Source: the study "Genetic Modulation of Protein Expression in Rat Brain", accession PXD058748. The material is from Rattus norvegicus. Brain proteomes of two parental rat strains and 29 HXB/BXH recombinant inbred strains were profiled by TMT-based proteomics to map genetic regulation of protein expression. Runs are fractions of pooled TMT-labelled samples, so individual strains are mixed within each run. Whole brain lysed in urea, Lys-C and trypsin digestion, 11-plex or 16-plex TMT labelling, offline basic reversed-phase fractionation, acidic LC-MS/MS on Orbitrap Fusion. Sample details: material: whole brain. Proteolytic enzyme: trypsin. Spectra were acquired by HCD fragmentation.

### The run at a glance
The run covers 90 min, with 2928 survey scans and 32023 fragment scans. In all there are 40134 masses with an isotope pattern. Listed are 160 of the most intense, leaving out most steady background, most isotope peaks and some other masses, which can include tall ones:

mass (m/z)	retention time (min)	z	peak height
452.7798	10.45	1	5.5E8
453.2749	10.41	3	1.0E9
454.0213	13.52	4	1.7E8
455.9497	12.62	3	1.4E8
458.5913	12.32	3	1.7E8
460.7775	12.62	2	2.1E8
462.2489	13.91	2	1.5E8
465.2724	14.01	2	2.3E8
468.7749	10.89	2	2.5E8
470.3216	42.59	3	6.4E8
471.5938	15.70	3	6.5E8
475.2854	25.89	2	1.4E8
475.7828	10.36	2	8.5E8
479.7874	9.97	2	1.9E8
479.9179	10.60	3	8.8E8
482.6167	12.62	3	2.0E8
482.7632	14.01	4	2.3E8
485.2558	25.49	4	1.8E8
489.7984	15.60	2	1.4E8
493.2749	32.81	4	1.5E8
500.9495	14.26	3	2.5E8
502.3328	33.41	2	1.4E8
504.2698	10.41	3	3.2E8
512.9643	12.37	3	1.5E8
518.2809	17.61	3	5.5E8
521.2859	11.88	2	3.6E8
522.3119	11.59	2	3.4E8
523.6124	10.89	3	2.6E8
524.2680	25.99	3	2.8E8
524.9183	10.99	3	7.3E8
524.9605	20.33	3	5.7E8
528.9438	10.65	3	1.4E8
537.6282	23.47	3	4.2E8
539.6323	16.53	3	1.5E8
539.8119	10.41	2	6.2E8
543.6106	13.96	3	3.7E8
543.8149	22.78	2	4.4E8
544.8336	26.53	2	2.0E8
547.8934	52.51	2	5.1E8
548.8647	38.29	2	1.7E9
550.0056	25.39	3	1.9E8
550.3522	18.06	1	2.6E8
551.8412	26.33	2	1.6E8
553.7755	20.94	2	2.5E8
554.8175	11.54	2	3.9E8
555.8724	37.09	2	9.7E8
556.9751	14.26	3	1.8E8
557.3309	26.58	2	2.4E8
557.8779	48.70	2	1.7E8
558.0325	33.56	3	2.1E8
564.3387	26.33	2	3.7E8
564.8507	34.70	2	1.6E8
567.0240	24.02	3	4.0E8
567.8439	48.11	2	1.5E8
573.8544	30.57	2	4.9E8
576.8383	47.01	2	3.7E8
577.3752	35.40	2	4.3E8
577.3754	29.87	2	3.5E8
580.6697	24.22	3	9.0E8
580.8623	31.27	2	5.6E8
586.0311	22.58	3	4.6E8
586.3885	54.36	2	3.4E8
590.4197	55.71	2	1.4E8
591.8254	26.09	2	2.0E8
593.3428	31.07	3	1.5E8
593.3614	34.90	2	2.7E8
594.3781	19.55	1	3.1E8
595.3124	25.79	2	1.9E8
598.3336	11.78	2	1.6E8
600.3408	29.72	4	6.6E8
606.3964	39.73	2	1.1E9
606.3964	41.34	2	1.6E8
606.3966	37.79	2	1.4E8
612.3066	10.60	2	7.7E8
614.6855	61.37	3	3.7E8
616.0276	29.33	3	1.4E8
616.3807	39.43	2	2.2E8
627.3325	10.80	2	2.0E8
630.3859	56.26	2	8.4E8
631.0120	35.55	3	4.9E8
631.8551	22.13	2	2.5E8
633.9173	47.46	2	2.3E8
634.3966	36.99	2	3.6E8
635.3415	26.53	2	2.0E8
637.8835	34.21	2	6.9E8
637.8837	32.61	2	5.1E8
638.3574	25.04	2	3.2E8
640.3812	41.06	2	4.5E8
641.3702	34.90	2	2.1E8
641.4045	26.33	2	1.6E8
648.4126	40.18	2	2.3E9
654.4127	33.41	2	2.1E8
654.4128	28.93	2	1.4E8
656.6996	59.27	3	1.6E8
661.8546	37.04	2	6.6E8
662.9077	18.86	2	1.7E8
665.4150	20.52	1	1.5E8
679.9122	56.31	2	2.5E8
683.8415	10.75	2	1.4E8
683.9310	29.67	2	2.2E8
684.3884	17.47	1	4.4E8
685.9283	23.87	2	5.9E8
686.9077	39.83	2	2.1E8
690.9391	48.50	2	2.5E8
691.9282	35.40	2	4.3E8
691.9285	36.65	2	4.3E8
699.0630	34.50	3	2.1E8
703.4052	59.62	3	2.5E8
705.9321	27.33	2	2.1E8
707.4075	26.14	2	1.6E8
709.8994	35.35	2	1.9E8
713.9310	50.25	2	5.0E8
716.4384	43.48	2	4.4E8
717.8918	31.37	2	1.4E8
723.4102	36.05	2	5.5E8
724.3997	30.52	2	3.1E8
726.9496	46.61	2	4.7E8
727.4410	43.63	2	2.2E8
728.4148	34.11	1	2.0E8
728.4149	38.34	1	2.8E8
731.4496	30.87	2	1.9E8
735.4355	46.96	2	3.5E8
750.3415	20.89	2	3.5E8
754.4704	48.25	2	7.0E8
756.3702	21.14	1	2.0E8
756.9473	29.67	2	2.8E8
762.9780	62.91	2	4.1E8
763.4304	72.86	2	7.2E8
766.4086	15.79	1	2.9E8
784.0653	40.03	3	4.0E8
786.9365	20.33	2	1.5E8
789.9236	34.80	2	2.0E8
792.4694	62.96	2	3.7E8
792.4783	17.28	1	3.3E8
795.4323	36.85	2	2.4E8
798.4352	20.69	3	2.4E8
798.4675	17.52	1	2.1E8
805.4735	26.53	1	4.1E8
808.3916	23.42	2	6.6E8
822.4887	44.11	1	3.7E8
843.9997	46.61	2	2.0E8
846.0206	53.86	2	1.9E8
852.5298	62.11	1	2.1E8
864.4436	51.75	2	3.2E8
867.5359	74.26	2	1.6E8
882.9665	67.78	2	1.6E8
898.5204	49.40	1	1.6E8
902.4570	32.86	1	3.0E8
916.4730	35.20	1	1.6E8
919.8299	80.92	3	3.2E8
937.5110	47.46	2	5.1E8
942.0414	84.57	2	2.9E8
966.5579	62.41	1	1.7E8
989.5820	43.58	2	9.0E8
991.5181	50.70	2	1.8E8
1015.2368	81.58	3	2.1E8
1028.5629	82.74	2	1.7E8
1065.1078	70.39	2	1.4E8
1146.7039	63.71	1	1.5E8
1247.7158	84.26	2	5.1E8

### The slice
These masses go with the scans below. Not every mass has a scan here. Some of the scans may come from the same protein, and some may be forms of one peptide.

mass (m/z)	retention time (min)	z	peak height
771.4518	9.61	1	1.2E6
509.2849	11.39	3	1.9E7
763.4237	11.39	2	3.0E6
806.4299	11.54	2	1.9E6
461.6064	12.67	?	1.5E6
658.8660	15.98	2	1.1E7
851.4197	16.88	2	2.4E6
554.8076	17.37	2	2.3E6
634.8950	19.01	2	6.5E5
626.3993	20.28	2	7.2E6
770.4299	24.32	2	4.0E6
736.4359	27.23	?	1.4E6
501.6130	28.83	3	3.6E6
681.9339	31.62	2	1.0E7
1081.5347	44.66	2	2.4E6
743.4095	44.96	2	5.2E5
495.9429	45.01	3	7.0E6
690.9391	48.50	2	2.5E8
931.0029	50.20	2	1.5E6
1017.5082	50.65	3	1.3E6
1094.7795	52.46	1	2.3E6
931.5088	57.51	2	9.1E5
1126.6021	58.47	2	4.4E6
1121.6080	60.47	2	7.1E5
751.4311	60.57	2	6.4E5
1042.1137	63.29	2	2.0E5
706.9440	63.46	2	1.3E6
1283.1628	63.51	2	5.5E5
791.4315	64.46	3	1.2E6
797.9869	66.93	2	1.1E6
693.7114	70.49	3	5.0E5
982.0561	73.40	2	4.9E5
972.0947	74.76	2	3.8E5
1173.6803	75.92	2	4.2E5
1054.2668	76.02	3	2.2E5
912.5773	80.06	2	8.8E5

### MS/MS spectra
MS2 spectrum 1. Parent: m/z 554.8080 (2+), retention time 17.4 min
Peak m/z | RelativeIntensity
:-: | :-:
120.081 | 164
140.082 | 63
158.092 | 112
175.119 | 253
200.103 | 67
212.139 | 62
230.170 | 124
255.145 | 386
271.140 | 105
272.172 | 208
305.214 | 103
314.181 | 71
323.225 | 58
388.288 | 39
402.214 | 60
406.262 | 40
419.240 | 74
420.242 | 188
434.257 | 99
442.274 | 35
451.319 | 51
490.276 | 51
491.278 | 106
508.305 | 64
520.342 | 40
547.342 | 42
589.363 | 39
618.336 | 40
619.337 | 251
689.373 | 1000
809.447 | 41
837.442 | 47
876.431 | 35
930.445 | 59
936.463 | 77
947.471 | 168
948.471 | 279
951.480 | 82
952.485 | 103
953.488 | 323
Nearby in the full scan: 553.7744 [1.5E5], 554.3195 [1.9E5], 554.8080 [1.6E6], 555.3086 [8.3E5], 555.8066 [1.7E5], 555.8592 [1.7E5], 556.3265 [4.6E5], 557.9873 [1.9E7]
Peak annotations:
689.373 → y6
255.145 → y2-NH3
175.119 → y1
619.337 → b3
272.172 → y2
420.242 → b1
120.081 → imm(F)
158.092 → y1-NH3
491.278 → b2
271.140 → int AQA
305.214 → intact tag
419.240 → y3
200.103 → int AQ
402.214 → y3-NH3
490.276 → y4
837.442 → b5
809.447 → a5
618.336 → y5
Peptide matches:
#1 [TMTpro]-DAQAFPR [0.99]

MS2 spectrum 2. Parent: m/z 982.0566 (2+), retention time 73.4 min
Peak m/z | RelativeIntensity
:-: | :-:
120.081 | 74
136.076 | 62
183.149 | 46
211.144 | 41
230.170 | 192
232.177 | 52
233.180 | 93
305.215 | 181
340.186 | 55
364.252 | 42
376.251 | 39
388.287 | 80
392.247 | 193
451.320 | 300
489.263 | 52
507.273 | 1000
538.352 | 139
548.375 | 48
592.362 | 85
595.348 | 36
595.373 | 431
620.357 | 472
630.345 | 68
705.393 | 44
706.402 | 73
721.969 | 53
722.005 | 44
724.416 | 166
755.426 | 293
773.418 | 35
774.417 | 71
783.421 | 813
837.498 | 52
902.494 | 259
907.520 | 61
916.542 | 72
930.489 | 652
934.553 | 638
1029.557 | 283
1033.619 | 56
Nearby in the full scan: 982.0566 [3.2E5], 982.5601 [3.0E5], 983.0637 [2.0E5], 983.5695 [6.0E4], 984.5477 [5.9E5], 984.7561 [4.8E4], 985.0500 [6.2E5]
Peak annotations:
507.273 → b2
783.421 → b4
930.489 → b5
934.553 → y6
620.357 → b3
595.373 → y3
451.320 → y1
755.426 → a4
1029.557 → b6
902.494 → a5
392.247 → b1
305.215 → intact tag
724.416 → y4
538.352 → y2
592.362 → a3
120.081 → imm(F)
706.402 → y4-H2O
916.542 → y6-H2O
136.076 → imm(Y)
1033.619 → y7
340.186 → int PLE
489.263 → b2-H2O
837.498 → y5
183.149 → int PL-CO
364.252 → a1
211.144 → int PL
Peptide matches:
#1 [TMTpro]-SDLYFVPLEGSK[TMTpro] [0.99]

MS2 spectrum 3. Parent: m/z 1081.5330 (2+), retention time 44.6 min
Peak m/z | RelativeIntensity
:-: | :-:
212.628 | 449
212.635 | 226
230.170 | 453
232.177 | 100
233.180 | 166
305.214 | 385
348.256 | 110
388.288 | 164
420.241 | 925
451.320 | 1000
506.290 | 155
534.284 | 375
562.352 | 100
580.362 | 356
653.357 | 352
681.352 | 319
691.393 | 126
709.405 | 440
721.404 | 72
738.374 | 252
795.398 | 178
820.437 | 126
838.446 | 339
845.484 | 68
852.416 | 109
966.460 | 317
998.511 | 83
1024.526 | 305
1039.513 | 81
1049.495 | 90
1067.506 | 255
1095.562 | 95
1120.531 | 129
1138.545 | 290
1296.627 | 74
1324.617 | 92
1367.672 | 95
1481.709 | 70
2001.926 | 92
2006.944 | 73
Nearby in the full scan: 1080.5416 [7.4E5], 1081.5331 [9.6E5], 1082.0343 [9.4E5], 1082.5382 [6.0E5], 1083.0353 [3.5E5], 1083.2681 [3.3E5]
Peak annotations:
451.320 → y1
420.241 → b1
709.405 → y3
305.214 → intact tag
534.284 → b2
580.362 → y2
653.357 → a3
838.446 → y4
681.352 → b3
966.460 → b7
1024.526 → y5
1138.545 → b9
1067.506 → b8
738.374 → b4
795.398 → b5
506.290 → a2
1120.531 → b9-H2O
820.437 → y4-H2O
691.393 → y3-H2O
852.416 → b6
562.352 → y2-H2O
1095.562 → y6
1367.672 → y9
1324.617 → b10
1049.495 → b8-H2O
1039.513 → a8
1296.627 → a10
1481.709 → y11
Peptide matches:
#1 [TMTpro]-DNFGGGNTAWEEEK[TMTpro] [0.99]

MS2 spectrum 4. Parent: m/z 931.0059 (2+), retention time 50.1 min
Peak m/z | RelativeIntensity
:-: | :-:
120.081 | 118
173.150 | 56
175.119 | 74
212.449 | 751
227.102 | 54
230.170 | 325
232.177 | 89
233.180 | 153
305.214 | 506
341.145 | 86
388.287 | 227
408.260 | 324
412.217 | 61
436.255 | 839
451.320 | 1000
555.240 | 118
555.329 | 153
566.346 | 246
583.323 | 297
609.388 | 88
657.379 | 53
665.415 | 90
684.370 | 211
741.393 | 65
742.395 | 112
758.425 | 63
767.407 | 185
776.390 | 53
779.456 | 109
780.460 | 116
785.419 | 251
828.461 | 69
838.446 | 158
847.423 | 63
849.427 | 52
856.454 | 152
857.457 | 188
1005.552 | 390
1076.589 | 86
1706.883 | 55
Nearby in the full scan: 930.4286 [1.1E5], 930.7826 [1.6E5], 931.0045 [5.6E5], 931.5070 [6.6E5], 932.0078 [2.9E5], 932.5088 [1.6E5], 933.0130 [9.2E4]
Peak annotations:
451.320 → y1
436.255 → b1
305.214 → intact tag
1005.552 → y6
408.260 → a1
583.323 → b2
785.419 → b4
566.346 → y2
684.370 → b3
767.407 → b4-H2O
838.446 → b5-H2O
555.329 → a2
856.454 → b5
120.081 → imm(F)
555.240 → int PENVD
779.456 → y4
665.415 → y3
341.145 → int PEN
1076.589 → y7
828.461 → a5
227.102 → int PE
Peptide matches:
#1 [TMTpro]-MFTTAPENVDK[TMTpro] [0.99]

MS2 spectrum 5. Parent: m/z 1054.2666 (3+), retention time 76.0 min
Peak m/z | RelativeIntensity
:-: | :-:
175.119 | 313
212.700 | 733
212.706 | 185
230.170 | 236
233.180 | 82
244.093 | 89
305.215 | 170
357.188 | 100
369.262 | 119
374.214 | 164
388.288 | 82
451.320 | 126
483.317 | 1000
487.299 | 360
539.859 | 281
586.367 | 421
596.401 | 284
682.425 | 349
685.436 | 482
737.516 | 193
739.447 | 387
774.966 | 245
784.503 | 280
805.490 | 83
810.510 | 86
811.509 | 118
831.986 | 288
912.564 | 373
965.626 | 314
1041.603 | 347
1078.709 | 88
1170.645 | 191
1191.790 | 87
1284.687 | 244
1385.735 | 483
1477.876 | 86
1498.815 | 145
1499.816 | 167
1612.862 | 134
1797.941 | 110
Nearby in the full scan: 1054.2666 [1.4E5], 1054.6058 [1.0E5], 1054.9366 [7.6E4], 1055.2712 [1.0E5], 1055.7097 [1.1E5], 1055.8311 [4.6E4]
Peak annotations:
483.317 → b3(2+)
1385.735 → y12
685.436 → y6
586.367 → y5
739.447 → b8(2+)
912.564 → y8
487.299 → y4
682.425 → b7(2+)
1041.603 → y9
965.626 → b3
175.119 → y1
831.986 → b10(2+)
596.401 → b5(2+)
539.859 → b4(2+)
784.503 → y7
774.966 → b9(2+)
1284.687 → y11
737.516 → b1
1170.645 → y10
305.215 → intact tag
1499.816 → y13 M+1
374.214 → y3
1498.815 → y13
1612.862 → y14
369.262 → b1(2+)
1797.941 → y16
357.188 → y3-NH3
244.093 → int NE
1078.709 → b4
1191.790 → b5
1477.876 → b8
Peptide matches:
#1 [TMTpro]-K[TMTpro]LDILGDNANLTNEEQVVVIQAR [0.99]

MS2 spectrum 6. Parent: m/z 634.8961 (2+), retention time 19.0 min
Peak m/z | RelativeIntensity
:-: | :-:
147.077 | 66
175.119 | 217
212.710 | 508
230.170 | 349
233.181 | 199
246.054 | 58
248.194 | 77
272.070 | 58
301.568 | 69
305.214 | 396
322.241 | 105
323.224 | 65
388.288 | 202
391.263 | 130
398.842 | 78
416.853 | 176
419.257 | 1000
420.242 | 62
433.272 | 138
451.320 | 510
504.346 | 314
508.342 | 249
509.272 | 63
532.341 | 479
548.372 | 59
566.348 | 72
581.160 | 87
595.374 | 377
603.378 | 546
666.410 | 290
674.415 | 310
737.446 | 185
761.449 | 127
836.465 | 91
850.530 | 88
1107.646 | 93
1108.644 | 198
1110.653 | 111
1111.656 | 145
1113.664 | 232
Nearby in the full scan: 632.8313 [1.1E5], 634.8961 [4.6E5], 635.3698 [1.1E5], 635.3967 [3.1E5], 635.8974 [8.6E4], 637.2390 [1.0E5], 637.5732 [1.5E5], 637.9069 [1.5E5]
Peak annotations:
419.257 → b1
603.378 → b3
451.320 → y1
532.341 → b2
305.214 → intact tag
595.374 → y3
504.346 → a2
674.415 → b4
666.410 → y4
508.342 → y2
737.446 → y5
391.263 → a1
761.449 → b5
850.530 → y6
Peptide matches:
#1 [TMTpro]-NIAASGK[TMTpro] [0.99]

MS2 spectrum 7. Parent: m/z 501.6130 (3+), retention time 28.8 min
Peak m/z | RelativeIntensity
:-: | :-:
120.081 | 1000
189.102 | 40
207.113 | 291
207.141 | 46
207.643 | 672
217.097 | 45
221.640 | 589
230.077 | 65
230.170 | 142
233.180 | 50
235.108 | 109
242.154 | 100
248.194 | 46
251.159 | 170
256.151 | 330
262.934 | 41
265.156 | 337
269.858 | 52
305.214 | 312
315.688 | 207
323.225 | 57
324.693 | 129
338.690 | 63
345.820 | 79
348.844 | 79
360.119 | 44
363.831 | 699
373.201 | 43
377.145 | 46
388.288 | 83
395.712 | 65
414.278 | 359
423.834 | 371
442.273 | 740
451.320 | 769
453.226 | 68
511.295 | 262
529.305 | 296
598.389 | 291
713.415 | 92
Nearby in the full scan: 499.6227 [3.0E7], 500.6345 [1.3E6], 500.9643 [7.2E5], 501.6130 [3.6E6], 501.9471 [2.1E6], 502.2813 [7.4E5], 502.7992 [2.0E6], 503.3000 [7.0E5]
Peak annotations:
120.081 → imm(F)
451.320 → y1
442.273 → b1
221.640 → b1(2+)
414.278 → a1
265.156 → b2(2+)
256.151 → b2-H2O(2+)
305.214 → intact tag
529.305 → b2
207.113 → int SF-CO
598.389 → y2
511.295 → b2-H2O
235.108 → int SF
713.415 → y3
453.226 → b5(2+)
230.077 → int ND
395.712 → b4(2+)
338.690 → b3(2+)
377.145 → int FND
217.097 → int SF-H2O
Peptide matches:
#1 [TMTpro]-HSFNDFK[TMTpro] [0.99]

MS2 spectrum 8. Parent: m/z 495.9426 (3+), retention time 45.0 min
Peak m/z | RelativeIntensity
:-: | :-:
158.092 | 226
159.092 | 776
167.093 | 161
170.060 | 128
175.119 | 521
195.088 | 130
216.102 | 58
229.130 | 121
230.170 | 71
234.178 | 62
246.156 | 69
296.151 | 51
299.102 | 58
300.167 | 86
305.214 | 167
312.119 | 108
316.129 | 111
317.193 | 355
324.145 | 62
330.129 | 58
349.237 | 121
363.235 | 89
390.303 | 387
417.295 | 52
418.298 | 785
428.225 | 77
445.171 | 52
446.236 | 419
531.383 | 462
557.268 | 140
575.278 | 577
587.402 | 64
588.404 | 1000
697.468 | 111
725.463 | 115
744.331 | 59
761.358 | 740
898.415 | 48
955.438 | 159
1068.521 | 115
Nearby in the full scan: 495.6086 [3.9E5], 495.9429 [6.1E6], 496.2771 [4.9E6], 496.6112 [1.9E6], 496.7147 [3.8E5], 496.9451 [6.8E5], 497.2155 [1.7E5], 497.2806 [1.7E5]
Peak annotations:
588.404 → b3
418.298 → b1
159.092 → imm(W)
761.358 → y6
575.278 → y5
175.119 → y1
531.383 → b2
446.236 → y4
390.303 → a1
317.193 → y3
158.092 → y1-NH3
305.214 → intact tag
167.093 → int GH-CO
955.438 → y8
557.268 → y5-H2O
195.088 → int GH
229.130 → y2-NH3
725.463 → b4
1068.521 → y9
316.129 → int WE
697.468 → a4
312.119 → int EEA-H2O
363.235 → b4(2+)
300.167 → y3-NH3
428.225 → y4-H2O
246.156 → y2
324.145 → int HW
744.331 → y6-NH3
330.129 → int EEA
445.171 → int WEE
296.151 → int HW-CO
898.415 → y7
Peptide matches:
#1 [TMTpro]-LLGHWEEAAR [0.99]

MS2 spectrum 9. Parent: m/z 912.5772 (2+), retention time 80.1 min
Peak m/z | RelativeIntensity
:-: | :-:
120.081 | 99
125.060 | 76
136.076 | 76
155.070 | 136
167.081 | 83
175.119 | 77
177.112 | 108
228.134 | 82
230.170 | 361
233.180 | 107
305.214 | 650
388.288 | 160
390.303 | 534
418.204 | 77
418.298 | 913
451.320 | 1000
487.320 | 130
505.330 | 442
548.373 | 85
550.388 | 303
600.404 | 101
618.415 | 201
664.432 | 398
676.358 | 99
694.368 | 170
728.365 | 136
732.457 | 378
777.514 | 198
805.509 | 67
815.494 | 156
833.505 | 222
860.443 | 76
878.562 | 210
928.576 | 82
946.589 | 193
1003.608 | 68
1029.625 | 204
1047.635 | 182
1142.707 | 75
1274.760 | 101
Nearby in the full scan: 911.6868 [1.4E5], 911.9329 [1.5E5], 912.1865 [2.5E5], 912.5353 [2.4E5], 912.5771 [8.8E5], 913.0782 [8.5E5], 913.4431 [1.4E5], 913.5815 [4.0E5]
Peak annotations:
451.320 → y1
418.298 → b1
305.214 → intact tag
390.303 → a1
505.330 → b2
664.432 → y3
732.457 → b4
550.388 → y2
833.505 → b5
878.562 → y5
1029.625 → b7-H2O
618.415 → b3
777.514 → y4
946.589 → b6
1047.635 → b7
815.494 → b5-H2O
487.320 → b2-H2O
600.404 → b3-H2O
1274.760 → b9
228.134 → int LN
928.576 → b6-H2O
1142.707 → b8-H2O
805.509 → a5
Peptide matches:
#1 [TMTpro]-ISLNTLTLNVK[TMTpro] [0.99]

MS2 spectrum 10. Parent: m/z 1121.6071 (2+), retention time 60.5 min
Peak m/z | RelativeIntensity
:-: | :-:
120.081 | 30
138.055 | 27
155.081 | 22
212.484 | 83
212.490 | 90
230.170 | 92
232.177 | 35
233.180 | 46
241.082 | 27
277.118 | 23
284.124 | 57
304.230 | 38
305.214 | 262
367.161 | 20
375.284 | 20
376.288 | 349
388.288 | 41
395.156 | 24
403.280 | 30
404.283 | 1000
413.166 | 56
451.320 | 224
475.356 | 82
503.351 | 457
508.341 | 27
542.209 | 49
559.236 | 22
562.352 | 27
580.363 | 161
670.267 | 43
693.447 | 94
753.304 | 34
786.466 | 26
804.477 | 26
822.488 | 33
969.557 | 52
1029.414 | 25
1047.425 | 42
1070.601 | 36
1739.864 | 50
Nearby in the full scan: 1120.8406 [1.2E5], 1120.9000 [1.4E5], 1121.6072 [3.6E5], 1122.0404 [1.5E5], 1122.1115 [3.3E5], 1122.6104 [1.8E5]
Peak annotations:
404.283 → b1
503.351 → b2
376.288 → a1
305.214 → intact tag
451.320 → y1
580.363 → y2
693.447 → y3
475.356 → a2
284.124 → int PGE
413.166 → int PGEE
969.557 → y5
1739.864 → y12
542.209 → int PGEEE
670.267 → int PGEEEQ
1070.601 → y6
822.488 → y4
120.081 → imm(F)
562.352 → y2-H2O
786.466 → b5
804.477 → y4-H2O
277.118 → int FE
155.081 → int PG
Peptide matches:
#1 [TMTpro]-VVPGEEEQTFEIEK[TMTpro] [0.99]

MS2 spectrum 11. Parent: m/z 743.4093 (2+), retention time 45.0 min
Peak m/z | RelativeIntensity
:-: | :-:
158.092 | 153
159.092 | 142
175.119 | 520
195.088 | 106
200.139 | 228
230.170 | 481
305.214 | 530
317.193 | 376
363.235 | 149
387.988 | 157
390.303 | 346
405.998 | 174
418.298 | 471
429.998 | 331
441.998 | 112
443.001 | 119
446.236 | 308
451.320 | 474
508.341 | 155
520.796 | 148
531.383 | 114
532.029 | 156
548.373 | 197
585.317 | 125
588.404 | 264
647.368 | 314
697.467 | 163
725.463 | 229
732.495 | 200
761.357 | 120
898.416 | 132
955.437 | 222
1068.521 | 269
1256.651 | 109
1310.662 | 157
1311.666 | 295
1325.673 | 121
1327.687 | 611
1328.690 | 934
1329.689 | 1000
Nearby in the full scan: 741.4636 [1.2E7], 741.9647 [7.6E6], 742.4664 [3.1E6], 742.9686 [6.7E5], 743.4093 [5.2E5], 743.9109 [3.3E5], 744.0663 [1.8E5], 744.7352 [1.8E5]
The same neutral mass as scan 8, in a different charge state and at about the same time. Recurring here: scan 8's b4, y1, y3, y4, y6, y7, y8 and y9.
Peak annotations:
305.214 → intact tag
175.119 → y1
418.298 → b1
317.193 → y3
390.303 → a1
446.236 → y4
1068.521 → y9
588.404 → b3
725.463 → b4
955.437 → y8
697.467 → a4
158.092 → y1-NH3
520.796 → b6(2+)
159.092 → imm(W)
898.416 → y7
585.317 → b7(2+)
761.357 → y6
531.383 → b2
Peptide matches:
#1 [TMTpro]-LLGHWEEAAR [0.99]

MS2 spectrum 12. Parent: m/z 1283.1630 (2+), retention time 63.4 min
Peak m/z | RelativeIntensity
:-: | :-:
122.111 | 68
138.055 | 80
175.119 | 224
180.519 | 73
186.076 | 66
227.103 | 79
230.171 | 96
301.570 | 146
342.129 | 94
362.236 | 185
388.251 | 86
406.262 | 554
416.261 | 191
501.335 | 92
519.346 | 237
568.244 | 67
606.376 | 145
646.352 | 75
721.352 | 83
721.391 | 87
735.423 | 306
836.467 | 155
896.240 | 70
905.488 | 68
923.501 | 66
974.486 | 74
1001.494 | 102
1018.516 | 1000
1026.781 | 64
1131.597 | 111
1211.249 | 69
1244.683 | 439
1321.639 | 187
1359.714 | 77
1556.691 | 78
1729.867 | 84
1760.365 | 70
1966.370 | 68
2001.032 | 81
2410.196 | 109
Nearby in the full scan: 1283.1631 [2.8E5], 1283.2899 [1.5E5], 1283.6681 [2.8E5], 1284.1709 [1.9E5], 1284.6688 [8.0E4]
Peak annotations:
1018.516 → y9
406.262 → b1
1244.683 → y11
735.423 → b4
519.346 → b2
175.119 → y1
416.261 → y3
1321.639 → b10
836.467 → b5
606.376 → b3
1131.597 → y10
1001.494 → y9-NH3
342.129 → int PED
501.335 → b2-H2O
1729.867 → y16
227.103 → int PE
1359.714 → y12
646.352 → y5
905.488 → b6-H2O
923.501 → b6
Peptide matches:
#1 [TMTpro]-TLSETSGPEDLIPTSSTEQLR [0.99]

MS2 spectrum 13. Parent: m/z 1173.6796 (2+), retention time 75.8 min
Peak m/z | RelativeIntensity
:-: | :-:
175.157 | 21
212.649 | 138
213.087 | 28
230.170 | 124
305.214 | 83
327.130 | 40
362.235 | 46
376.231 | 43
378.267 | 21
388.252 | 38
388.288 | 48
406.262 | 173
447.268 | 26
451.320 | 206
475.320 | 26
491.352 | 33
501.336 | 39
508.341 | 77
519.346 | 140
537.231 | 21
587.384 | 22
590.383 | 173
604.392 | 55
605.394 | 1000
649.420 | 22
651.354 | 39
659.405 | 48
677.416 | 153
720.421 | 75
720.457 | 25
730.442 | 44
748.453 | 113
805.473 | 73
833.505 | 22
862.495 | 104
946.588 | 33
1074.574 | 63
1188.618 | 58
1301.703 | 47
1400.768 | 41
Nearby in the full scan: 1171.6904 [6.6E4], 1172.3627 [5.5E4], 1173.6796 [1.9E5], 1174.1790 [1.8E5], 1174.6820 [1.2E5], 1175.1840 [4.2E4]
Peak annotations:
605.394 → y3
451.320 → y1
406.262 → b1
590.383 → b3
677.416 → b4
519.346 → b2
748.453 → b5
862.495 → b7
305.214 → intact tag
508.341 → y2
720.421 → y4
805.473 → b6
1074.574 → b9
1188.618 → b10
659.405 → b4-H2O
1301.703 → b11
730.442 → b5-H2O
1400.768 → b12
327.130 → int PDN
501.336 → b2-H2O
491.352 → a2
946.588 → y6
213.087 → int PD
720.457 → a5
587.384 → y3-H2O
833.505 → y5
649.420 → a4
378.267 → a1
Peptide matches:
#1 [TMTpro]-TLASAGGPDNLVLLDPGK[TMTpro] [0.99]

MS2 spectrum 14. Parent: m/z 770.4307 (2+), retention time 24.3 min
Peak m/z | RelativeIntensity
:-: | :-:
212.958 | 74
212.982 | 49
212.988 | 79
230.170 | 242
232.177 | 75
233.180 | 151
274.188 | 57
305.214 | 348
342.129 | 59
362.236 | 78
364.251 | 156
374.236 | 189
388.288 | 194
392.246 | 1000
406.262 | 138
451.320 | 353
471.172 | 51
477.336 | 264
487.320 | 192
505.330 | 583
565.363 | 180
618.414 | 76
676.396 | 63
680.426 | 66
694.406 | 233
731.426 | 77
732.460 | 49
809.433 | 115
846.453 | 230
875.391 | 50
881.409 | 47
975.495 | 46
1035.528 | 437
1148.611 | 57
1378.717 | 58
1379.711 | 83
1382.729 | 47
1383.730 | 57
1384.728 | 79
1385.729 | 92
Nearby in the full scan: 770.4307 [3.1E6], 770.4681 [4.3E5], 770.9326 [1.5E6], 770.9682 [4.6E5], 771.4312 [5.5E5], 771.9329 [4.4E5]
Peak annotations:
392.246 → b1
505.330 → b2
1035.528 → y6
451.320 → y1
305.214 → intact tag
477.336 → a2
694.406 → y3
846.453 → b5
487.320 → b2-H2O
565.363 → y2
364.251 → a1
809.433 → y4
731.426 → b4
676.396 → y3-H2O
342.129 → int PED
1148.611 → y7
471.172 → int PEDE
975.495 → b6
Peptide matches:
#1 [TMTpro]-SLPEDENK[TMTpro] [0.99]

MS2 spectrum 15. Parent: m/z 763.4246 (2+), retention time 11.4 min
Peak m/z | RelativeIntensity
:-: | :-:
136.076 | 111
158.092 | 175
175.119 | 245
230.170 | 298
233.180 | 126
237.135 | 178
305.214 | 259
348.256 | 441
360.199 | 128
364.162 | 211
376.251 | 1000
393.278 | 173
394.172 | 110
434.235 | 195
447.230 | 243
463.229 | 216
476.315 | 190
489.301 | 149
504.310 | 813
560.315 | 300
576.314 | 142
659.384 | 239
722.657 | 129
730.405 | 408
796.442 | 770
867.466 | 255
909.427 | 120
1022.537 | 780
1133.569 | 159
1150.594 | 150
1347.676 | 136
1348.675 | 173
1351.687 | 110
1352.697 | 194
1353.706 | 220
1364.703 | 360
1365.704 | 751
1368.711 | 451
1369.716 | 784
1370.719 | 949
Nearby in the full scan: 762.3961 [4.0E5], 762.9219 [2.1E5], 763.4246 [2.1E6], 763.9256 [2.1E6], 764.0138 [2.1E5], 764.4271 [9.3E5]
Peak annotations:
376.251 → b1
504.310 → b2
1022.537 → y9
796.442 → y7
348.256 → a1
730.405 → b4
560.315 → y5
305.214 → intact tag
867.466 → b5
175.119 → y1
447.230 → y4
659.384 → y6
463.229 → int PEHV
364.162 → int PEH
434.235 → b5(2+)
476.315 → a2
237.135 → int HV
158.092 → y1-NH3
1133.569 → y10-NH3
1150.594 → y10
576.314 → int PEHVI
360.199 → y3
Peptide matches:
#1 [TMTpro]-AQPEHVISQGR [0.99]

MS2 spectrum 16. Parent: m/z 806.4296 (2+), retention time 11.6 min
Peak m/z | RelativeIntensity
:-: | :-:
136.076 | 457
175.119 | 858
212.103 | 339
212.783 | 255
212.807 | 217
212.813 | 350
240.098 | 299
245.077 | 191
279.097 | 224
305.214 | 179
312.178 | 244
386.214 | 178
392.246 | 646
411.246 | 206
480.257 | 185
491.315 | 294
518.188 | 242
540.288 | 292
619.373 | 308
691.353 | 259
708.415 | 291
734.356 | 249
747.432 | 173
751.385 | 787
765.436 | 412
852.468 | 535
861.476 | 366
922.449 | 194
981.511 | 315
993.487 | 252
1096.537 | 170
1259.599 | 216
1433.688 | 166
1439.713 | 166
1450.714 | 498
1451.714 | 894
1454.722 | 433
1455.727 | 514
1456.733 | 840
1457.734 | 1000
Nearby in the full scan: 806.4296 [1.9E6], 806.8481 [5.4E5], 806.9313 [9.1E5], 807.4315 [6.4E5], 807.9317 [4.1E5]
Peak annotations:
175.119 → y1
751.385 → y9
392.246 → b1
861.476 → b6
212.103 → int PGG
619.373 → b3
491.315 → b2
540.288 → y6
993.487 → y12
734.356 → y9-NH3
922.449 → y11
305.214 → intact tag
386.214 → y4
747.432 → b5
Peptide matches:
#1 [TMTpro]-SVQAGNPGGPGPGGR [0.99]

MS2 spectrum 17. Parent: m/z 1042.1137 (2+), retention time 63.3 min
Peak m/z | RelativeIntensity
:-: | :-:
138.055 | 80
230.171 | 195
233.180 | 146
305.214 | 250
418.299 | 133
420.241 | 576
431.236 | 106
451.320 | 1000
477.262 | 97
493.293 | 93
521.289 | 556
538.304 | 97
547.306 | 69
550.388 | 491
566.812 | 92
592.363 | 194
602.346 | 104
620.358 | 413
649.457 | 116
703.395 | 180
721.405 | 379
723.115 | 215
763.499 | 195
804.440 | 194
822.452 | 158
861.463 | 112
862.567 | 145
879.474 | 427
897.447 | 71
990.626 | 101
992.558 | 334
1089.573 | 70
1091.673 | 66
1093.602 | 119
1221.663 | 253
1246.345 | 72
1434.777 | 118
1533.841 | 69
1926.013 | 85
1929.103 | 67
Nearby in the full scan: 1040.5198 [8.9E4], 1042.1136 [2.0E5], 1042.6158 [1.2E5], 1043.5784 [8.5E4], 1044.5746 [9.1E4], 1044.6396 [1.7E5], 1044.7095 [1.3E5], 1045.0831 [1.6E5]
Peak annotations:
451.320 → y1
420.241 → b1
521.289 → b2
550.388 → y2
879.474 → b6
620.358 → b3
721.405 → b4
992.558 → b7
1221.663 → b10
305.214 → intact tag
763.499 → y4
592.363 → a3
804.440 → b5-H2O
703.395 → b4-H2O
822.452 → b5
862.567 → y5
1093.602 → b8
1434.777 → b12
649.457 → y3
861.463 → b6-H2O
602.346 → b3-H2O
990.626 → y7
493.293 → a2
1533.841 → b13
1091.673 → y8
Peptide matches:
#1 [TMTpro]-DTVTTGLTGAVNVVK[TMTpro] [0.99]

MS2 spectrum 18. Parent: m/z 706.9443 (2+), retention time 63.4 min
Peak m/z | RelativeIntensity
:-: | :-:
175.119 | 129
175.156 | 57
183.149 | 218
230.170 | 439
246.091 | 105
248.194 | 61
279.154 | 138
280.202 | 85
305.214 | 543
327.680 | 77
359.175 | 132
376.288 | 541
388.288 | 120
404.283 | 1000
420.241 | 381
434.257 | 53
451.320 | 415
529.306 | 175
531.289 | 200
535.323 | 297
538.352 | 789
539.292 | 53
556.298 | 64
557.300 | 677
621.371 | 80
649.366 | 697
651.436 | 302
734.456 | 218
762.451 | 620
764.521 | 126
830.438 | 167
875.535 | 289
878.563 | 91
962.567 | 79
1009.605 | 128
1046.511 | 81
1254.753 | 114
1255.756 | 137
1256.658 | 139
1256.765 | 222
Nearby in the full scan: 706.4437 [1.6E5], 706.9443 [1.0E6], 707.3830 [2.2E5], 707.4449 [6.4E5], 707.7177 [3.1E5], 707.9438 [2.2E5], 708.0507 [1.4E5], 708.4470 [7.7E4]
Peak annotations:
404.283 → b1
538.352 → y2
649.366 → b3
762.451 → b4
305.214 → intact tag
376.288 → a1
451.320 → y1
651.436 → y3
535.323 → b2
875.535 → b5
734.456 → a4
359.175 → int MNL
1009.605 → y6
764.521 → y4
246.091 → int MN
878.563 → y5
621.371 → a3
962.567 → b6
Peptide matches:
#1 [TMTpro]-VMNLISK[TMTpro] [0.99]

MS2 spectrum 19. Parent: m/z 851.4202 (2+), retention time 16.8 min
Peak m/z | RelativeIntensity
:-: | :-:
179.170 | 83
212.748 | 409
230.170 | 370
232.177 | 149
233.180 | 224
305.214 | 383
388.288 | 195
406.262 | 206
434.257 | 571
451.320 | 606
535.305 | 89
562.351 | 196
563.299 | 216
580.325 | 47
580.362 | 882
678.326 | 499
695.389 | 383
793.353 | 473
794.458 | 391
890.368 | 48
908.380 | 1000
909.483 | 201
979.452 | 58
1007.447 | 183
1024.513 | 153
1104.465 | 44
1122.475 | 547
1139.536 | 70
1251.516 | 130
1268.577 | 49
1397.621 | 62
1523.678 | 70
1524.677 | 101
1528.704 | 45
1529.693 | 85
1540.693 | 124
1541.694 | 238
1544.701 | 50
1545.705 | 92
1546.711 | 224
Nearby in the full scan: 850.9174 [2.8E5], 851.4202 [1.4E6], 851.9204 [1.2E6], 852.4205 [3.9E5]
Peak annotations:
908.380 → b5
580.362 → y2
451.320 → y1
434.257 → b1
1122.475 → b7
678.326 → b3
793.353 → b4
794.458 → y4
305.214 → intact tag
695.389 → y3
563.299 → b2
406.262 → a1
909.483 → y5
562.351 → y2-H2O
1007.447 → b6
1024.513 → y6
1251.516 → b8
535.305 → a2
1139.536 → y7
979.452 → a6
1268.577 → y8
890.368 → b5-H2O
1104.465 → b7-H2O
Peptide matches:
#1 [TMTpro]-EEDDDVDEK[TMTpro] [0.99]

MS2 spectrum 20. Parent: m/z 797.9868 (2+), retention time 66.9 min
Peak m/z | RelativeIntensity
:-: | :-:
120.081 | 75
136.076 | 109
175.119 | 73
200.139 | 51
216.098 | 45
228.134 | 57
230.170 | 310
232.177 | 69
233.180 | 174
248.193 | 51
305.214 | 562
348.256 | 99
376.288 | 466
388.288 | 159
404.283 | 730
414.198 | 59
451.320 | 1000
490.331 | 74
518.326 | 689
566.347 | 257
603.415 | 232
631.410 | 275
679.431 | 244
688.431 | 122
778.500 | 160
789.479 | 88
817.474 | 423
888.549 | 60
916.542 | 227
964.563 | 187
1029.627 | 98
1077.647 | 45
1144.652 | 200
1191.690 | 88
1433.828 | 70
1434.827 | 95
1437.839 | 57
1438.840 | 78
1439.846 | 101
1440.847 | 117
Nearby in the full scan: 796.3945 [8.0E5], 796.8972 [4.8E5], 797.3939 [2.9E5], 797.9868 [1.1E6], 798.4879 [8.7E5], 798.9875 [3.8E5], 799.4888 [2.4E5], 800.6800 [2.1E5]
Peak annotations:
451.320 → y1
404.283 → b1
518.326 → b2
305.214 → intact tag
376.288 → a1
817.474 → b5
631.410 → b3
566.347 → y2
679.431 → y3
603.415 → a3
916.542 → b6
1144.652 → b8
964.563 → y6
778.500 → y4
688.431 → b4
1029.627 → b7
789.479 → p-NH3(2+)
1191.690 → y8
490.331 → a2
888.549 → a6
414.198 → int NIGE
228.134 → int NI
200.139 → int NI-CO
1077.647 → y7
Peptide matches:
#1 [TMTpro]-VNIGEVLDK[TMTpro] [0.99]

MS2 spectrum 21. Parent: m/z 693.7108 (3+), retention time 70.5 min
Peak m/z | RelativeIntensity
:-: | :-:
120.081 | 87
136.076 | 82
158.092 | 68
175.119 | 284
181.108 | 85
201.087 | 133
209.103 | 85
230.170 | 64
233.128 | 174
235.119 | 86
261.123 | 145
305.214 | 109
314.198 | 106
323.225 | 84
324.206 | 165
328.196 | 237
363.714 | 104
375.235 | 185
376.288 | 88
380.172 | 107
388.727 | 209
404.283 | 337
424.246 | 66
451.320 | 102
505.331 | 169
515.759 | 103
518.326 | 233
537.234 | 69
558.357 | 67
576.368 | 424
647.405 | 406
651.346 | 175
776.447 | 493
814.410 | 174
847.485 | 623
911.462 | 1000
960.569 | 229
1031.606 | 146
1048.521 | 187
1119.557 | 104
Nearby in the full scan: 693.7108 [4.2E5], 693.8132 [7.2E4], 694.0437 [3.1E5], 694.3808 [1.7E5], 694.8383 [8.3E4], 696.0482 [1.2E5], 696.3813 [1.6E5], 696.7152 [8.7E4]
Peak annotations:
911.462 → y7
847.485 → b6
776.447 → b5
576.368 → b3
647.405 → b4
404.283 → b1
175.119 → y1
960.569 → b7
1048.521 → y8
375.235 → y3
651.346 → y5
814.410 → y6
233.128 → int PY-CO
505.331 → b2
1031.606 → b8
261.123 → int PY
201.087 → int AE
305.214 → intact tag
1119.557 → y9
515.759 → y8-H2O(2+)
376.288 → a1
120.081 → imm(F)
235.119 → int HP
181.108 → int AH-CO
209.103 → int AH
136.076 → imm(Y)
537.234 → int PYFE
158.092 → y1-NH3
558.357 → b3-H2O
Peptide matches:
#1 [TMTpro]-VTAAEALAHPYFESLR [0.99]

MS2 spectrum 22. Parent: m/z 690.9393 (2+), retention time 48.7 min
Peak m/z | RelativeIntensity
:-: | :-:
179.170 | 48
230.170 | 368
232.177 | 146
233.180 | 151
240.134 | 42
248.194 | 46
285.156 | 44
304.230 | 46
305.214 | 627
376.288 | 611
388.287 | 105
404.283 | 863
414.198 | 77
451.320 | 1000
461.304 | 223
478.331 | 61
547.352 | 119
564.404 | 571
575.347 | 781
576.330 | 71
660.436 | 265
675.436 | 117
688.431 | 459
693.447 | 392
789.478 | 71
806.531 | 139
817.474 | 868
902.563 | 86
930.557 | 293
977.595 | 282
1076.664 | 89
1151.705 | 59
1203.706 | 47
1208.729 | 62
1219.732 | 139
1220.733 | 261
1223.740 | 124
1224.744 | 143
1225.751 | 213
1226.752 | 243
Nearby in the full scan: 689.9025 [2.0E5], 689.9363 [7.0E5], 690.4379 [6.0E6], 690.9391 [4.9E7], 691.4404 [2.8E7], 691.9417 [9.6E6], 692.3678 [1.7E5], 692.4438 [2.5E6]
Peak annotations:
451.320 → y1
817.474 → b5
404.283 → b1
575.347 → b3
305.214 → intact tag
376.288 → a1
564.404 → y2
688.431 → b4
693.447 → y3
930.557 → b6
977.595 → y6
660.436 → a4
461.304 → b2
806.531 → y4
547.352 → a3
675.436 → y3-H2O
902.563 → y5-H2O
414.198 → int GNIE
789.478 → a5
285.156 → int GNI
Peptide matches:
#1 [TMTpro]-VGNIEIK[TMTpro] [0.99]

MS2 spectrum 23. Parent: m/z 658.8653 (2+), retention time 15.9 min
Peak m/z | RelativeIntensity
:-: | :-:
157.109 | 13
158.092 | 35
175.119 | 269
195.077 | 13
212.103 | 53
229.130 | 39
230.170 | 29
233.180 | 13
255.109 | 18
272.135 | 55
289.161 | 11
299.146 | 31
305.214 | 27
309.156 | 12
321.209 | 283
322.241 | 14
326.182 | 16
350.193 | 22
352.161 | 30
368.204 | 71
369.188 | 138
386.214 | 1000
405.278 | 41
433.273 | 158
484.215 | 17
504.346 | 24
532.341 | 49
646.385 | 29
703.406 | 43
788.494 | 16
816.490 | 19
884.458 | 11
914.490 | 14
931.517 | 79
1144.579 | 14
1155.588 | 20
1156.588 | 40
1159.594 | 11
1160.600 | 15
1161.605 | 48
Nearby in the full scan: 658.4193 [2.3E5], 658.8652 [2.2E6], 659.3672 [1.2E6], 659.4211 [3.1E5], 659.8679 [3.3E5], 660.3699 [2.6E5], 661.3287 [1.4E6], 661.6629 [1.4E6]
Peak annotations:
386.214 → y3
175.119 → y1
433.273 → b1
369.188 → y3-NH3
931.517 → b6
368.204 → y3-H2O
272.135 → y2-NH3
212.103 → int PN
532.341 → b2
703.406 → b4
405.278 → a1
158.092 → y1-NH3
646.385 → b3
305.214 → intact tag
504.346 → a2
816.490 → b5
484.215 → y4-NH3
788.494 → a5
914.490 → b6-NH3
157.109 → y1-H2O
884.458 → y8
289.161 → y2
Peptide matches:
#1 [TMTpro]-QVNGIDPNR [0.99]

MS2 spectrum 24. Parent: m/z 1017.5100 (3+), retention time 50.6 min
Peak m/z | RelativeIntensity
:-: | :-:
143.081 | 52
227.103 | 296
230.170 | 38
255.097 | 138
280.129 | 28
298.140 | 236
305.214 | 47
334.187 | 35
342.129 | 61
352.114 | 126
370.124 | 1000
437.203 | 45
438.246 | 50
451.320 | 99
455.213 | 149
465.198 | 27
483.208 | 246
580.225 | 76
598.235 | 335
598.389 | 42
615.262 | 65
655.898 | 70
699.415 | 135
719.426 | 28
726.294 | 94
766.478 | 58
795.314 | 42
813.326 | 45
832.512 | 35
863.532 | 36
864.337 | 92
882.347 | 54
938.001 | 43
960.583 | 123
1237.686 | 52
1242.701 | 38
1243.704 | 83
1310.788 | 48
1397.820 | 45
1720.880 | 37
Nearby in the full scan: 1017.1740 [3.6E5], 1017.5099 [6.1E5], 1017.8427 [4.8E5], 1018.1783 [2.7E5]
Peak annotations:
370.124 → b3-CH4SO
598.235 → b5-CH4SO
483.208 → b4-CH4SO
255.097 → b2-CH4SO
699.415 → y10(2+)
960.583 → y6
451.320 → y1
726.294 → b6-CH4SO
655.898 → y9(2+)
766.478 → y4
1310.788 → y9
305.214 → intact tag
813.326 → b7-CH4SO
1397.820 → y10
938.001 → y15(2+)
598.389 → y2
863.532 → y5
Peptide matches:
#1 [Acetyl]-M[Oxidation]EDIDQSSLVSSSTDSPPRPPPAFK[TMTpro] [0.90]

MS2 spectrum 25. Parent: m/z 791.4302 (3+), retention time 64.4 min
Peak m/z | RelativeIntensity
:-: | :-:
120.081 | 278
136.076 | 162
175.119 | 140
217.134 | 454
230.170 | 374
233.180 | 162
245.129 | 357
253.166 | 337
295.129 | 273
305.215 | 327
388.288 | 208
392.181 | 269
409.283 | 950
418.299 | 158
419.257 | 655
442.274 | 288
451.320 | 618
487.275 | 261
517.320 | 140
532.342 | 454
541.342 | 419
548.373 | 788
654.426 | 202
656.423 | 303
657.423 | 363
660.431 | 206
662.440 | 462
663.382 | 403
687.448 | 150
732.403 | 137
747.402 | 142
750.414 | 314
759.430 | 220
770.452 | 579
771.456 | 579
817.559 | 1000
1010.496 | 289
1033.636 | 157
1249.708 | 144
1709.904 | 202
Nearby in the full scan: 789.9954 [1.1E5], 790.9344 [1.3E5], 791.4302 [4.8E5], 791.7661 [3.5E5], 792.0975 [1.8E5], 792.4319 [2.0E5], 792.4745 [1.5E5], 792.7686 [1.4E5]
Peak annotations:
817.559 → y4
409.283 → y4(2+)
548.373 → y2
419.257 → b1
451.320 → y1
532.342 → b2
663.382 → b3
305.215 → intact tag
750.414 → b4
1010.496 → b6
1709.904 → y12
1033.636 → y6
687.448 → y3-NH3
1249.708 → y8
517.320 → y6(2+)
732.403 → b4-H2O
Peptide matches:
#1 [TMTpro]-NLMSMELTDTDIRPK[TMTpro] [0.99]

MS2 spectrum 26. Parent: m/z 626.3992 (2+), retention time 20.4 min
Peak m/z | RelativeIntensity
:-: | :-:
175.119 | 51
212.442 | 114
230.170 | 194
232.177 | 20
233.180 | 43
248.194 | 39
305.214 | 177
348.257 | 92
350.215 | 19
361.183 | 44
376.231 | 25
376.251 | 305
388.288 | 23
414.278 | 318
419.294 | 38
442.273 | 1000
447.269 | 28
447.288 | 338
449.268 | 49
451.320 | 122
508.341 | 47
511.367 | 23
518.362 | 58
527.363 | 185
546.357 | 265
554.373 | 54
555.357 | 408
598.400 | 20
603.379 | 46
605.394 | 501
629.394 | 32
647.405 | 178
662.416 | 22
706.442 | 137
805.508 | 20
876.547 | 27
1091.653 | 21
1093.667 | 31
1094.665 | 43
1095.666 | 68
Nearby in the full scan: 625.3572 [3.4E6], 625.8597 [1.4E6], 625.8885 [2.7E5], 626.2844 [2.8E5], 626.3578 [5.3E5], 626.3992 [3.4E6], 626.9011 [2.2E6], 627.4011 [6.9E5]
Peak annotations:
605.394 → y3
447.288 → b2
376.251 → b1
546.357 → b3
647.405 → b4
305.214 → intact tag
706.442 → y4
451.320 → y1
348.257 → a1
518.362 → a3
508.341 → y2
419.294 → a2
629.394 → b4-H2O
876.547 → y6
805.508 → y5
Peptide matches:
#1 [TMTpro]-AAVTPGK[TMTpro] [0.95]

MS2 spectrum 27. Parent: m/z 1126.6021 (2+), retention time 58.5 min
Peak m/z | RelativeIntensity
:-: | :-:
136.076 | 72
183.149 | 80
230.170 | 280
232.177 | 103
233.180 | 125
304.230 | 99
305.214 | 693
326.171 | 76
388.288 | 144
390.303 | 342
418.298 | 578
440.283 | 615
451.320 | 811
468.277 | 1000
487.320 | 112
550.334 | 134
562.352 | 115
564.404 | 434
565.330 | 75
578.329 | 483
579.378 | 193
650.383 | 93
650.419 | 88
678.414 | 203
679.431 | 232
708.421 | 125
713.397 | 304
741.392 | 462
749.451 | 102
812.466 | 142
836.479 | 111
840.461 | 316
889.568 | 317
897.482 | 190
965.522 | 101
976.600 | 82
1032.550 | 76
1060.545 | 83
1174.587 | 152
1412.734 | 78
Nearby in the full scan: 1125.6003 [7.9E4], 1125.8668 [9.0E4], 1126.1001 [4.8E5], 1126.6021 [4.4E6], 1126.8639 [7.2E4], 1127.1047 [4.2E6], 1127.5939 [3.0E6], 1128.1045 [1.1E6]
Peak annotations:
451.320 → y1
305.214 → intact tag
418.298 → b1
578.329 → b2
741.392 → b3
390.303 → a1
840.461 → b4
713.397 → a3
579.378 → y2
897.482 → b5
1174.587 → b7
812.466 → a4
550.334 → a2
708.421 → y3
562.352 → y2-NH3
836.479 → y4
965.522 → y5
1060.545 → b6
1412.734 → y9
1032.550 → a6
136.076 → imm(Y)
Peptide matches:
#1 [TMTpro]-LC[Carbamidomethyl]YVGYNIEQEQK[TMTpro] [0.99]

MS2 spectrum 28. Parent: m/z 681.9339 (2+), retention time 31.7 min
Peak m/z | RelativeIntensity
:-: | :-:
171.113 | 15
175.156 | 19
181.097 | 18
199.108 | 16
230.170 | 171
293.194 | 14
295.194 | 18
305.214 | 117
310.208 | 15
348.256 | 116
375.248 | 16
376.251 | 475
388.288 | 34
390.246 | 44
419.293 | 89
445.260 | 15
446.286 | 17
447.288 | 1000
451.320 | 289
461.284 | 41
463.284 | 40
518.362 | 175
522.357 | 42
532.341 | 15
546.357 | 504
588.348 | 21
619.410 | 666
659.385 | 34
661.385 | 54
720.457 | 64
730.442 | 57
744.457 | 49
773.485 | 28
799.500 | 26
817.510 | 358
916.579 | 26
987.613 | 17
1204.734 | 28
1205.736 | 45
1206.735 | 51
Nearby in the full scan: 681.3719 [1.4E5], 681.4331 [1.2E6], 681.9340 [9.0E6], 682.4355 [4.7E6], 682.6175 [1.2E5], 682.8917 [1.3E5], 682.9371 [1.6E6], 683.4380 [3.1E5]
Peak annotations:
447.288 → b2
619.410 → y3
546.357 → b3
376.251 → b1
817.510 → y5
451.320 → y1
518.362 → a3
305.214 → intact tag
348.256 → a1
419.293 → a2
720.457 → y4
744.457 → b5
522.357 → y2
916.579 → y6
799.500 → y5-H2O
181.097 → int PT-H2O
987.613 → y7
199.108 → int PT
171.113 → int AV
Peptide matches:
#1 [TMTpro]-AAVPTPAK[TMTpro] [0.99]

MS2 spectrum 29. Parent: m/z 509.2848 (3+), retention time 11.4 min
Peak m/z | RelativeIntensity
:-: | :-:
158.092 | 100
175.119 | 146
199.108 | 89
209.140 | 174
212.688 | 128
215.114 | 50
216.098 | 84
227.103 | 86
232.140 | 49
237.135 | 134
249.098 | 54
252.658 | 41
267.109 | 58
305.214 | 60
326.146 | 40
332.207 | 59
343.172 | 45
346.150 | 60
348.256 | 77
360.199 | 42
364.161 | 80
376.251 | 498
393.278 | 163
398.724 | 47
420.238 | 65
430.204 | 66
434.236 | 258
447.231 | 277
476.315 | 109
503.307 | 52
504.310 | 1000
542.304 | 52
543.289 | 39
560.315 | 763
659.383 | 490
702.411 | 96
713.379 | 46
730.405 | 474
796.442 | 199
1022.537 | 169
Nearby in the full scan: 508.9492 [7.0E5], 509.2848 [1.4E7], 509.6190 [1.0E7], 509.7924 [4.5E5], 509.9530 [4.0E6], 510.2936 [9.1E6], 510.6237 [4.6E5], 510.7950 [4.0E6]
Same neutral mass as scan 15, at another charge and at about the same time. Shared peaks include scan 15's b5(2+), y1, y3, y4, y5, y6, y7 and y9.
Peak annotations:
504.310 → b2
560.315 → y5
376.251 → b1
659.383 → y6
730.405 → b4
447.231 → y4
434.236 → b5(2+)
796.442 → y7
209.140 → int HV-CO
1022.537 → y9
175.119 → y1
237.135 → int HV
476.315 → a2
158.092 → y1-NH3
702.411 → a4
199.108 → int PE-CO
227.103 → int PE
216.098 → int SQ
364.161 → int PEH
348.256 → a1
430.204 → y4-NH3
305.214 → intact tag
346.150 → int PEH-H2O
267.109 → int EH
249.098 → int EH-H2O
542.304 → y5-H2O
215.114 → y2-NH3
232.140 → y2
398.724 → y7(2+)
713.379 → b4-NH3
343.172 → y3-NH3
360.199 → y3
543.289 → y5-NH3
Peptide matches:
#1 [TMTpro]-AQPEHVISQGR [0.99]

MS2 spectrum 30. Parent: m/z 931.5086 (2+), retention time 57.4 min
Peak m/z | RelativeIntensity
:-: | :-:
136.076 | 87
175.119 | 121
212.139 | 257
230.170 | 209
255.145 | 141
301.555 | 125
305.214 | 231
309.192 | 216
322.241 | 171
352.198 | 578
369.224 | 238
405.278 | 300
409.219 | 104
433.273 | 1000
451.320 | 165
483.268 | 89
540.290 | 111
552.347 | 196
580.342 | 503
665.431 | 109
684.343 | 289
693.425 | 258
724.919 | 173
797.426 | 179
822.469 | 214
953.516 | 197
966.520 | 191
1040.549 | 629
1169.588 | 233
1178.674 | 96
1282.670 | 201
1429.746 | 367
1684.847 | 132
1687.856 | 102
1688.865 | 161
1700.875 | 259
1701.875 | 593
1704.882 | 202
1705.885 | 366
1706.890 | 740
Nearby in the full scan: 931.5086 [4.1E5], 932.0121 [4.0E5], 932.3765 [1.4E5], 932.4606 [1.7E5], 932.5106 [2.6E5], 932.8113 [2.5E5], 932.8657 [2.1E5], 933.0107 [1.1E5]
Peak annotations:
433.273 → b1
1040.549 → y12
352.198 → y3-NH3
580.342 → b2
1429.746 → y15
405.278 → a1
684.343 → y8
693.425 → b3
369.224 → y3
1169.588 → y13
305.214 → intact tag
822.469 → b4
1282.670 → y14
953.516 → y11
552.347 → a2
966.520 → b6
797.426 → y9
255.145 → y2-NH3
175.119 → y1
540.290 → y6
665.431 → a3
409.219 → y4-NH3
1178.674 → b8
483.268 → y5
Peptide matches:
#1 [TMTpro]-QFLESGVLGSGGGPPR [0.99]

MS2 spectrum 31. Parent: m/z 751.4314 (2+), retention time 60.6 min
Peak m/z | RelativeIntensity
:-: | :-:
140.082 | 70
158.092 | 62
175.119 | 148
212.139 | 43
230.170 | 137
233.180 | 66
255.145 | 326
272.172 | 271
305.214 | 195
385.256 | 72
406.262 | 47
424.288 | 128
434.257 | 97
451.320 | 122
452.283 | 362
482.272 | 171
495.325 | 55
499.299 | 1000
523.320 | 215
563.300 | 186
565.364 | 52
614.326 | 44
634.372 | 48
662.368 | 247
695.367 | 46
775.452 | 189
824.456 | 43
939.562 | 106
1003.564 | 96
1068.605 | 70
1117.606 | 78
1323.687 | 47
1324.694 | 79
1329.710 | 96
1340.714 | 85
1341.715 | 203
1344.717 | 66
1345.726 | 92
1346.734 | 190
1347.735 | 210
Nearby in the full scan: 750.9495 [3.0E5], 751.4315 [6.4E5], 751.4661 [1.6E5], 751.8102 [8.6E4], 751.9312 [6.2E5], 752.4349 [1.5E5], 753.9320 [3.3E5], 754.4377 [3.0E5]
Peak annotations:
499.299 → y4
255.145 → y2-NH3
272.172 → y2
662.368 → b3
305.214 → intact tag
775.452 → b4
563.300 → b2
482.272 → y4-NH3
175.119 → y1
939.562 → y8
434.257 → b1
1003.564 → b6
1117.606 → b7
385.256 → y3
1068.605 → y9
158.092 → y1-NH3
634.372 → a3
406.262 → a1
614.326 → y5
Peptide matches:
#1 [TMTpro]-EEVLLDNIPR [0.99]

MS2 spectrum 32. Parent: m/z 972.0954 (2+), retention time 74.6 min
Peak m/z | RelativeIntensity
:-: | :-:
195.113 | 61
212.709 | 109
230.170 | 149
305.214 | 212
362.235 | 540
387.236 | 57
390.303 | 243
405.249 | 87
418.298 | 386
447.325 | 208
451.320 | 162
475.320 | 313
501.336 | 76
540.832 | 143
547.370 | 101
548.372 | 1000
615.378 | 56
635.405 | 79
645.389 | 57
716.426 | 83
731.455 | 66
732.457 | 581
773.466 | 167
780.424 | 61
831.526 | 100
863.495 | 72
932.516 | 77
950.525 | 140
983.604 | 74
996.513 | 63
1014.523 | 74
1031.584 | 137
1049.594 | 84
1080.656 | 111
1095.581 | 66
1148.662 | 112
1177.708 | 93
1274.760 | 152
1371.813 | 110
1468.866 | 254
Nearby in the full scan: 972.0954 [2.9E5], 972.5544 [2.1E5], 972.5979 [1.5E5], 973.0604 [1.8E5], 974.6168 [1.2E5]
Peak annotations:
362.235 → b1
475.320 → b2
1468.866 → y14
305.214 → intact tag
447.325 → a2
773.466 → y7
1274.760 → y12
540.832 → y10(2+)
1080.656 → y10
1371.813 → y13
1177.708 → y11
405.249 → int LPPP
983.604 → y9
Peptide matches:
#1 [TMTpro]-GLPPPPPPLPPPLPPR [0.99]

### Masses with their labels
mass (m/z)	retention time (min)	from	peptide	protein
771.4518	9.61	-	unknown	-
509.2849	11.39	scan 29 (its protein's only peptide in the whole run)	[TMTpro]-AQPEHVISQGR	Mpst (rests on one peptide)
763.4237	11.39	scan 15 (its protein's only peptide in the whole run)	[TMTpro]-AQPEHVISQGR	Mpst (rests on one peptide)
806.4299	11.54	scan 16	[TMTpro]-SVQAGNPGGPGPGGR	Fubp1
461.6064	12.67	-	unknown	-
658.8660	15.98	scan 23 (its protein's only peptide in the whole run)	[TMTpro]-QVNGIDPNR	Stxbp6 (rests on one peptide)
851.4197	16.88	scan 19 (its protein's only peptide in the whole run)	[TMTpro]-EEDDDVDEK[TMTpro]	Htatsf1 (rests on one peptide)
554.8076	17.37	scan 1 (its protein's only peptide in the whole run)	[TMTpro]-DAQAFPR	Pyroxd2 (rests on one peptide)
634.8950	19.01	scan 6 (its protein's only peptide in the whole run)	[TMTpro]-NIAASGK[TMTpro]	Pygl (rests on one peptide)
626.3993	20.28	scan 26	[TMTpro]-AAVTPGK[TMTpro]	Ncl
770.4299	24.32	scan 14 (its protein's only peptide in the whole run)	[TMTpro]-SLPEDENK[TMTpro]	Ubr2 (rests on one peptide)
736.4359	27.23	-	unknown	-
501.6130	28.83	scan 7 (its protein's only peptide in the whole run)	[TMTpro]-HSFNDFK[TMTpro]	Adcy2 (rests on one peptide)
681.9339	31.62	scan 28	[TMTpro]-AAVPTPAK[TMTpro]	Ncl
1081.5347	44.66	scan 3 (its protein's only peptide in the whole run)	[TMTpro]-DNFGGGNTAWEEEK[TMTpro]	Creld1 (rests on one peptide)
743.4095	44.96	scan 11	[TMTpro]-LLGHWEEAAR	St13
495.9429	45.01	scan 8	[TMTpro]-LLGHWEEAAR	St13
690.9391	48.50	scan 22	[TMTpro]-VGNIEIK[TMTpro]	Actr2
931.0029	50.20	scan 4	[TMTpro]-MFTTAPENVDK[TMTpro]	Cp
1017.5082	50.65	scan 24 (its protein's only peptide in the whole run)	[Acetyl]-M[Oxidation]EDIDQSSLVSSSTDSPPRPPPAFK[TMTpro]	Rtn4 (rests on one peptide)
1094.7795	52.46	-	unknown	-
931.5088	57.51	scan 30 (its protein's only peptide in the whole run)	[TMTpro]-QFLESGVLGSGGGPPR	Gpr162 (rests on one peptide)
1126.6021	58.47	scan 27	[TMTpro]-LC[Carbamidomethyl]YVGYNIEQEQK[TMTpro]	Actr2
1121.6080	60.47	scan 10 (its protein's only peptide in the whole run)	[TMTpro]-VVPGEEEQTFEIEK[TMTpro]	Plat (rests on one peptide)
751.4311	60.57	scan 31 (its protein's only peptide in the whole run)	[TMTpro]-EEVLLDNIPR	Washc5 (rests on one peptide)
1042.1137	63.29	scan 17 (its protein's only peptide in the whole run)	[TMTpro]-DTVTTGLTGAVNVVK[TMTpro]	Plin4 (rests on one peptide)
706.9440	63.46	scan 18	[TMTpro]-VMNLISK[TMTpro]	St13
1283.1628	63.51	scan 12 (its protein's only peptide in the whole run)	[TMTpro]-TLSETSGPEDLIPTSSTEQLR	Birc6 (rests on one peptide)
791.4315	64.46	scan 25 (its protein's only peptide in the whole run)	[TMTpro]-NLMSMELTDTDIRPK[TMTpro]	Dzip3 (rests on one peptide)
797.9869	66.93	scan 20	[TMTpro]-VNIGEVLDK[TMTpro]	Prp4k
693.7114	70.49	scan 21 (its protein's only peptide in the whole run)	[TMTpro]-VTAAEALAHPYFESLR	Mapk12 (rests on one peptide)
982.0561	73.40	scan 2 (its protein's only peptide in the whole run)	[TMTpro]-SDLYFVPLEGSK[TMTpro]	Atn1 (rests on one peptide)
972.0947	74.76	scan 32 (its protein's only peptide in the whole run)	[TMTpro]-GLPPPPPPLPPPLPPR	Dtx3 (rests on one peptide)
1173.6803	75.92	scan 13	[TMTpro]-TLASAGGPDNLVLLDPGK[TMTpro]	Add1
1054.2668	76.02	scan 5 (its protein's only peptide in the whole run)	[TMTpro]-K[TMTpro]LDILGDNANLTNEEQVVVIQAR	Jakmip3 (rests on one peptide)
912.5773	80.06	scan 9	[TMTpro]-ISLNTLTLNVK[TMTpro]	Flot1

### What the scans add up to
- Scans 8, 11 and 18: 2 peptides of Hsc70-interacting protein (St13, P50503). These scans cover residues 193-202 and 353-359 of its 368 residues.
- Scans 22 and 27: 2 peptides of Actin-related protein 2 (Actr2, A0A8L2Q2R8). These scans cover residues 47-53 and 225-237 of its 399 residues.
- Scans 26 and 28: 2 peptides of Nucleolin (Ncl, P13383). These scans cover residues 72-79 and 81-87 of its 713 residues.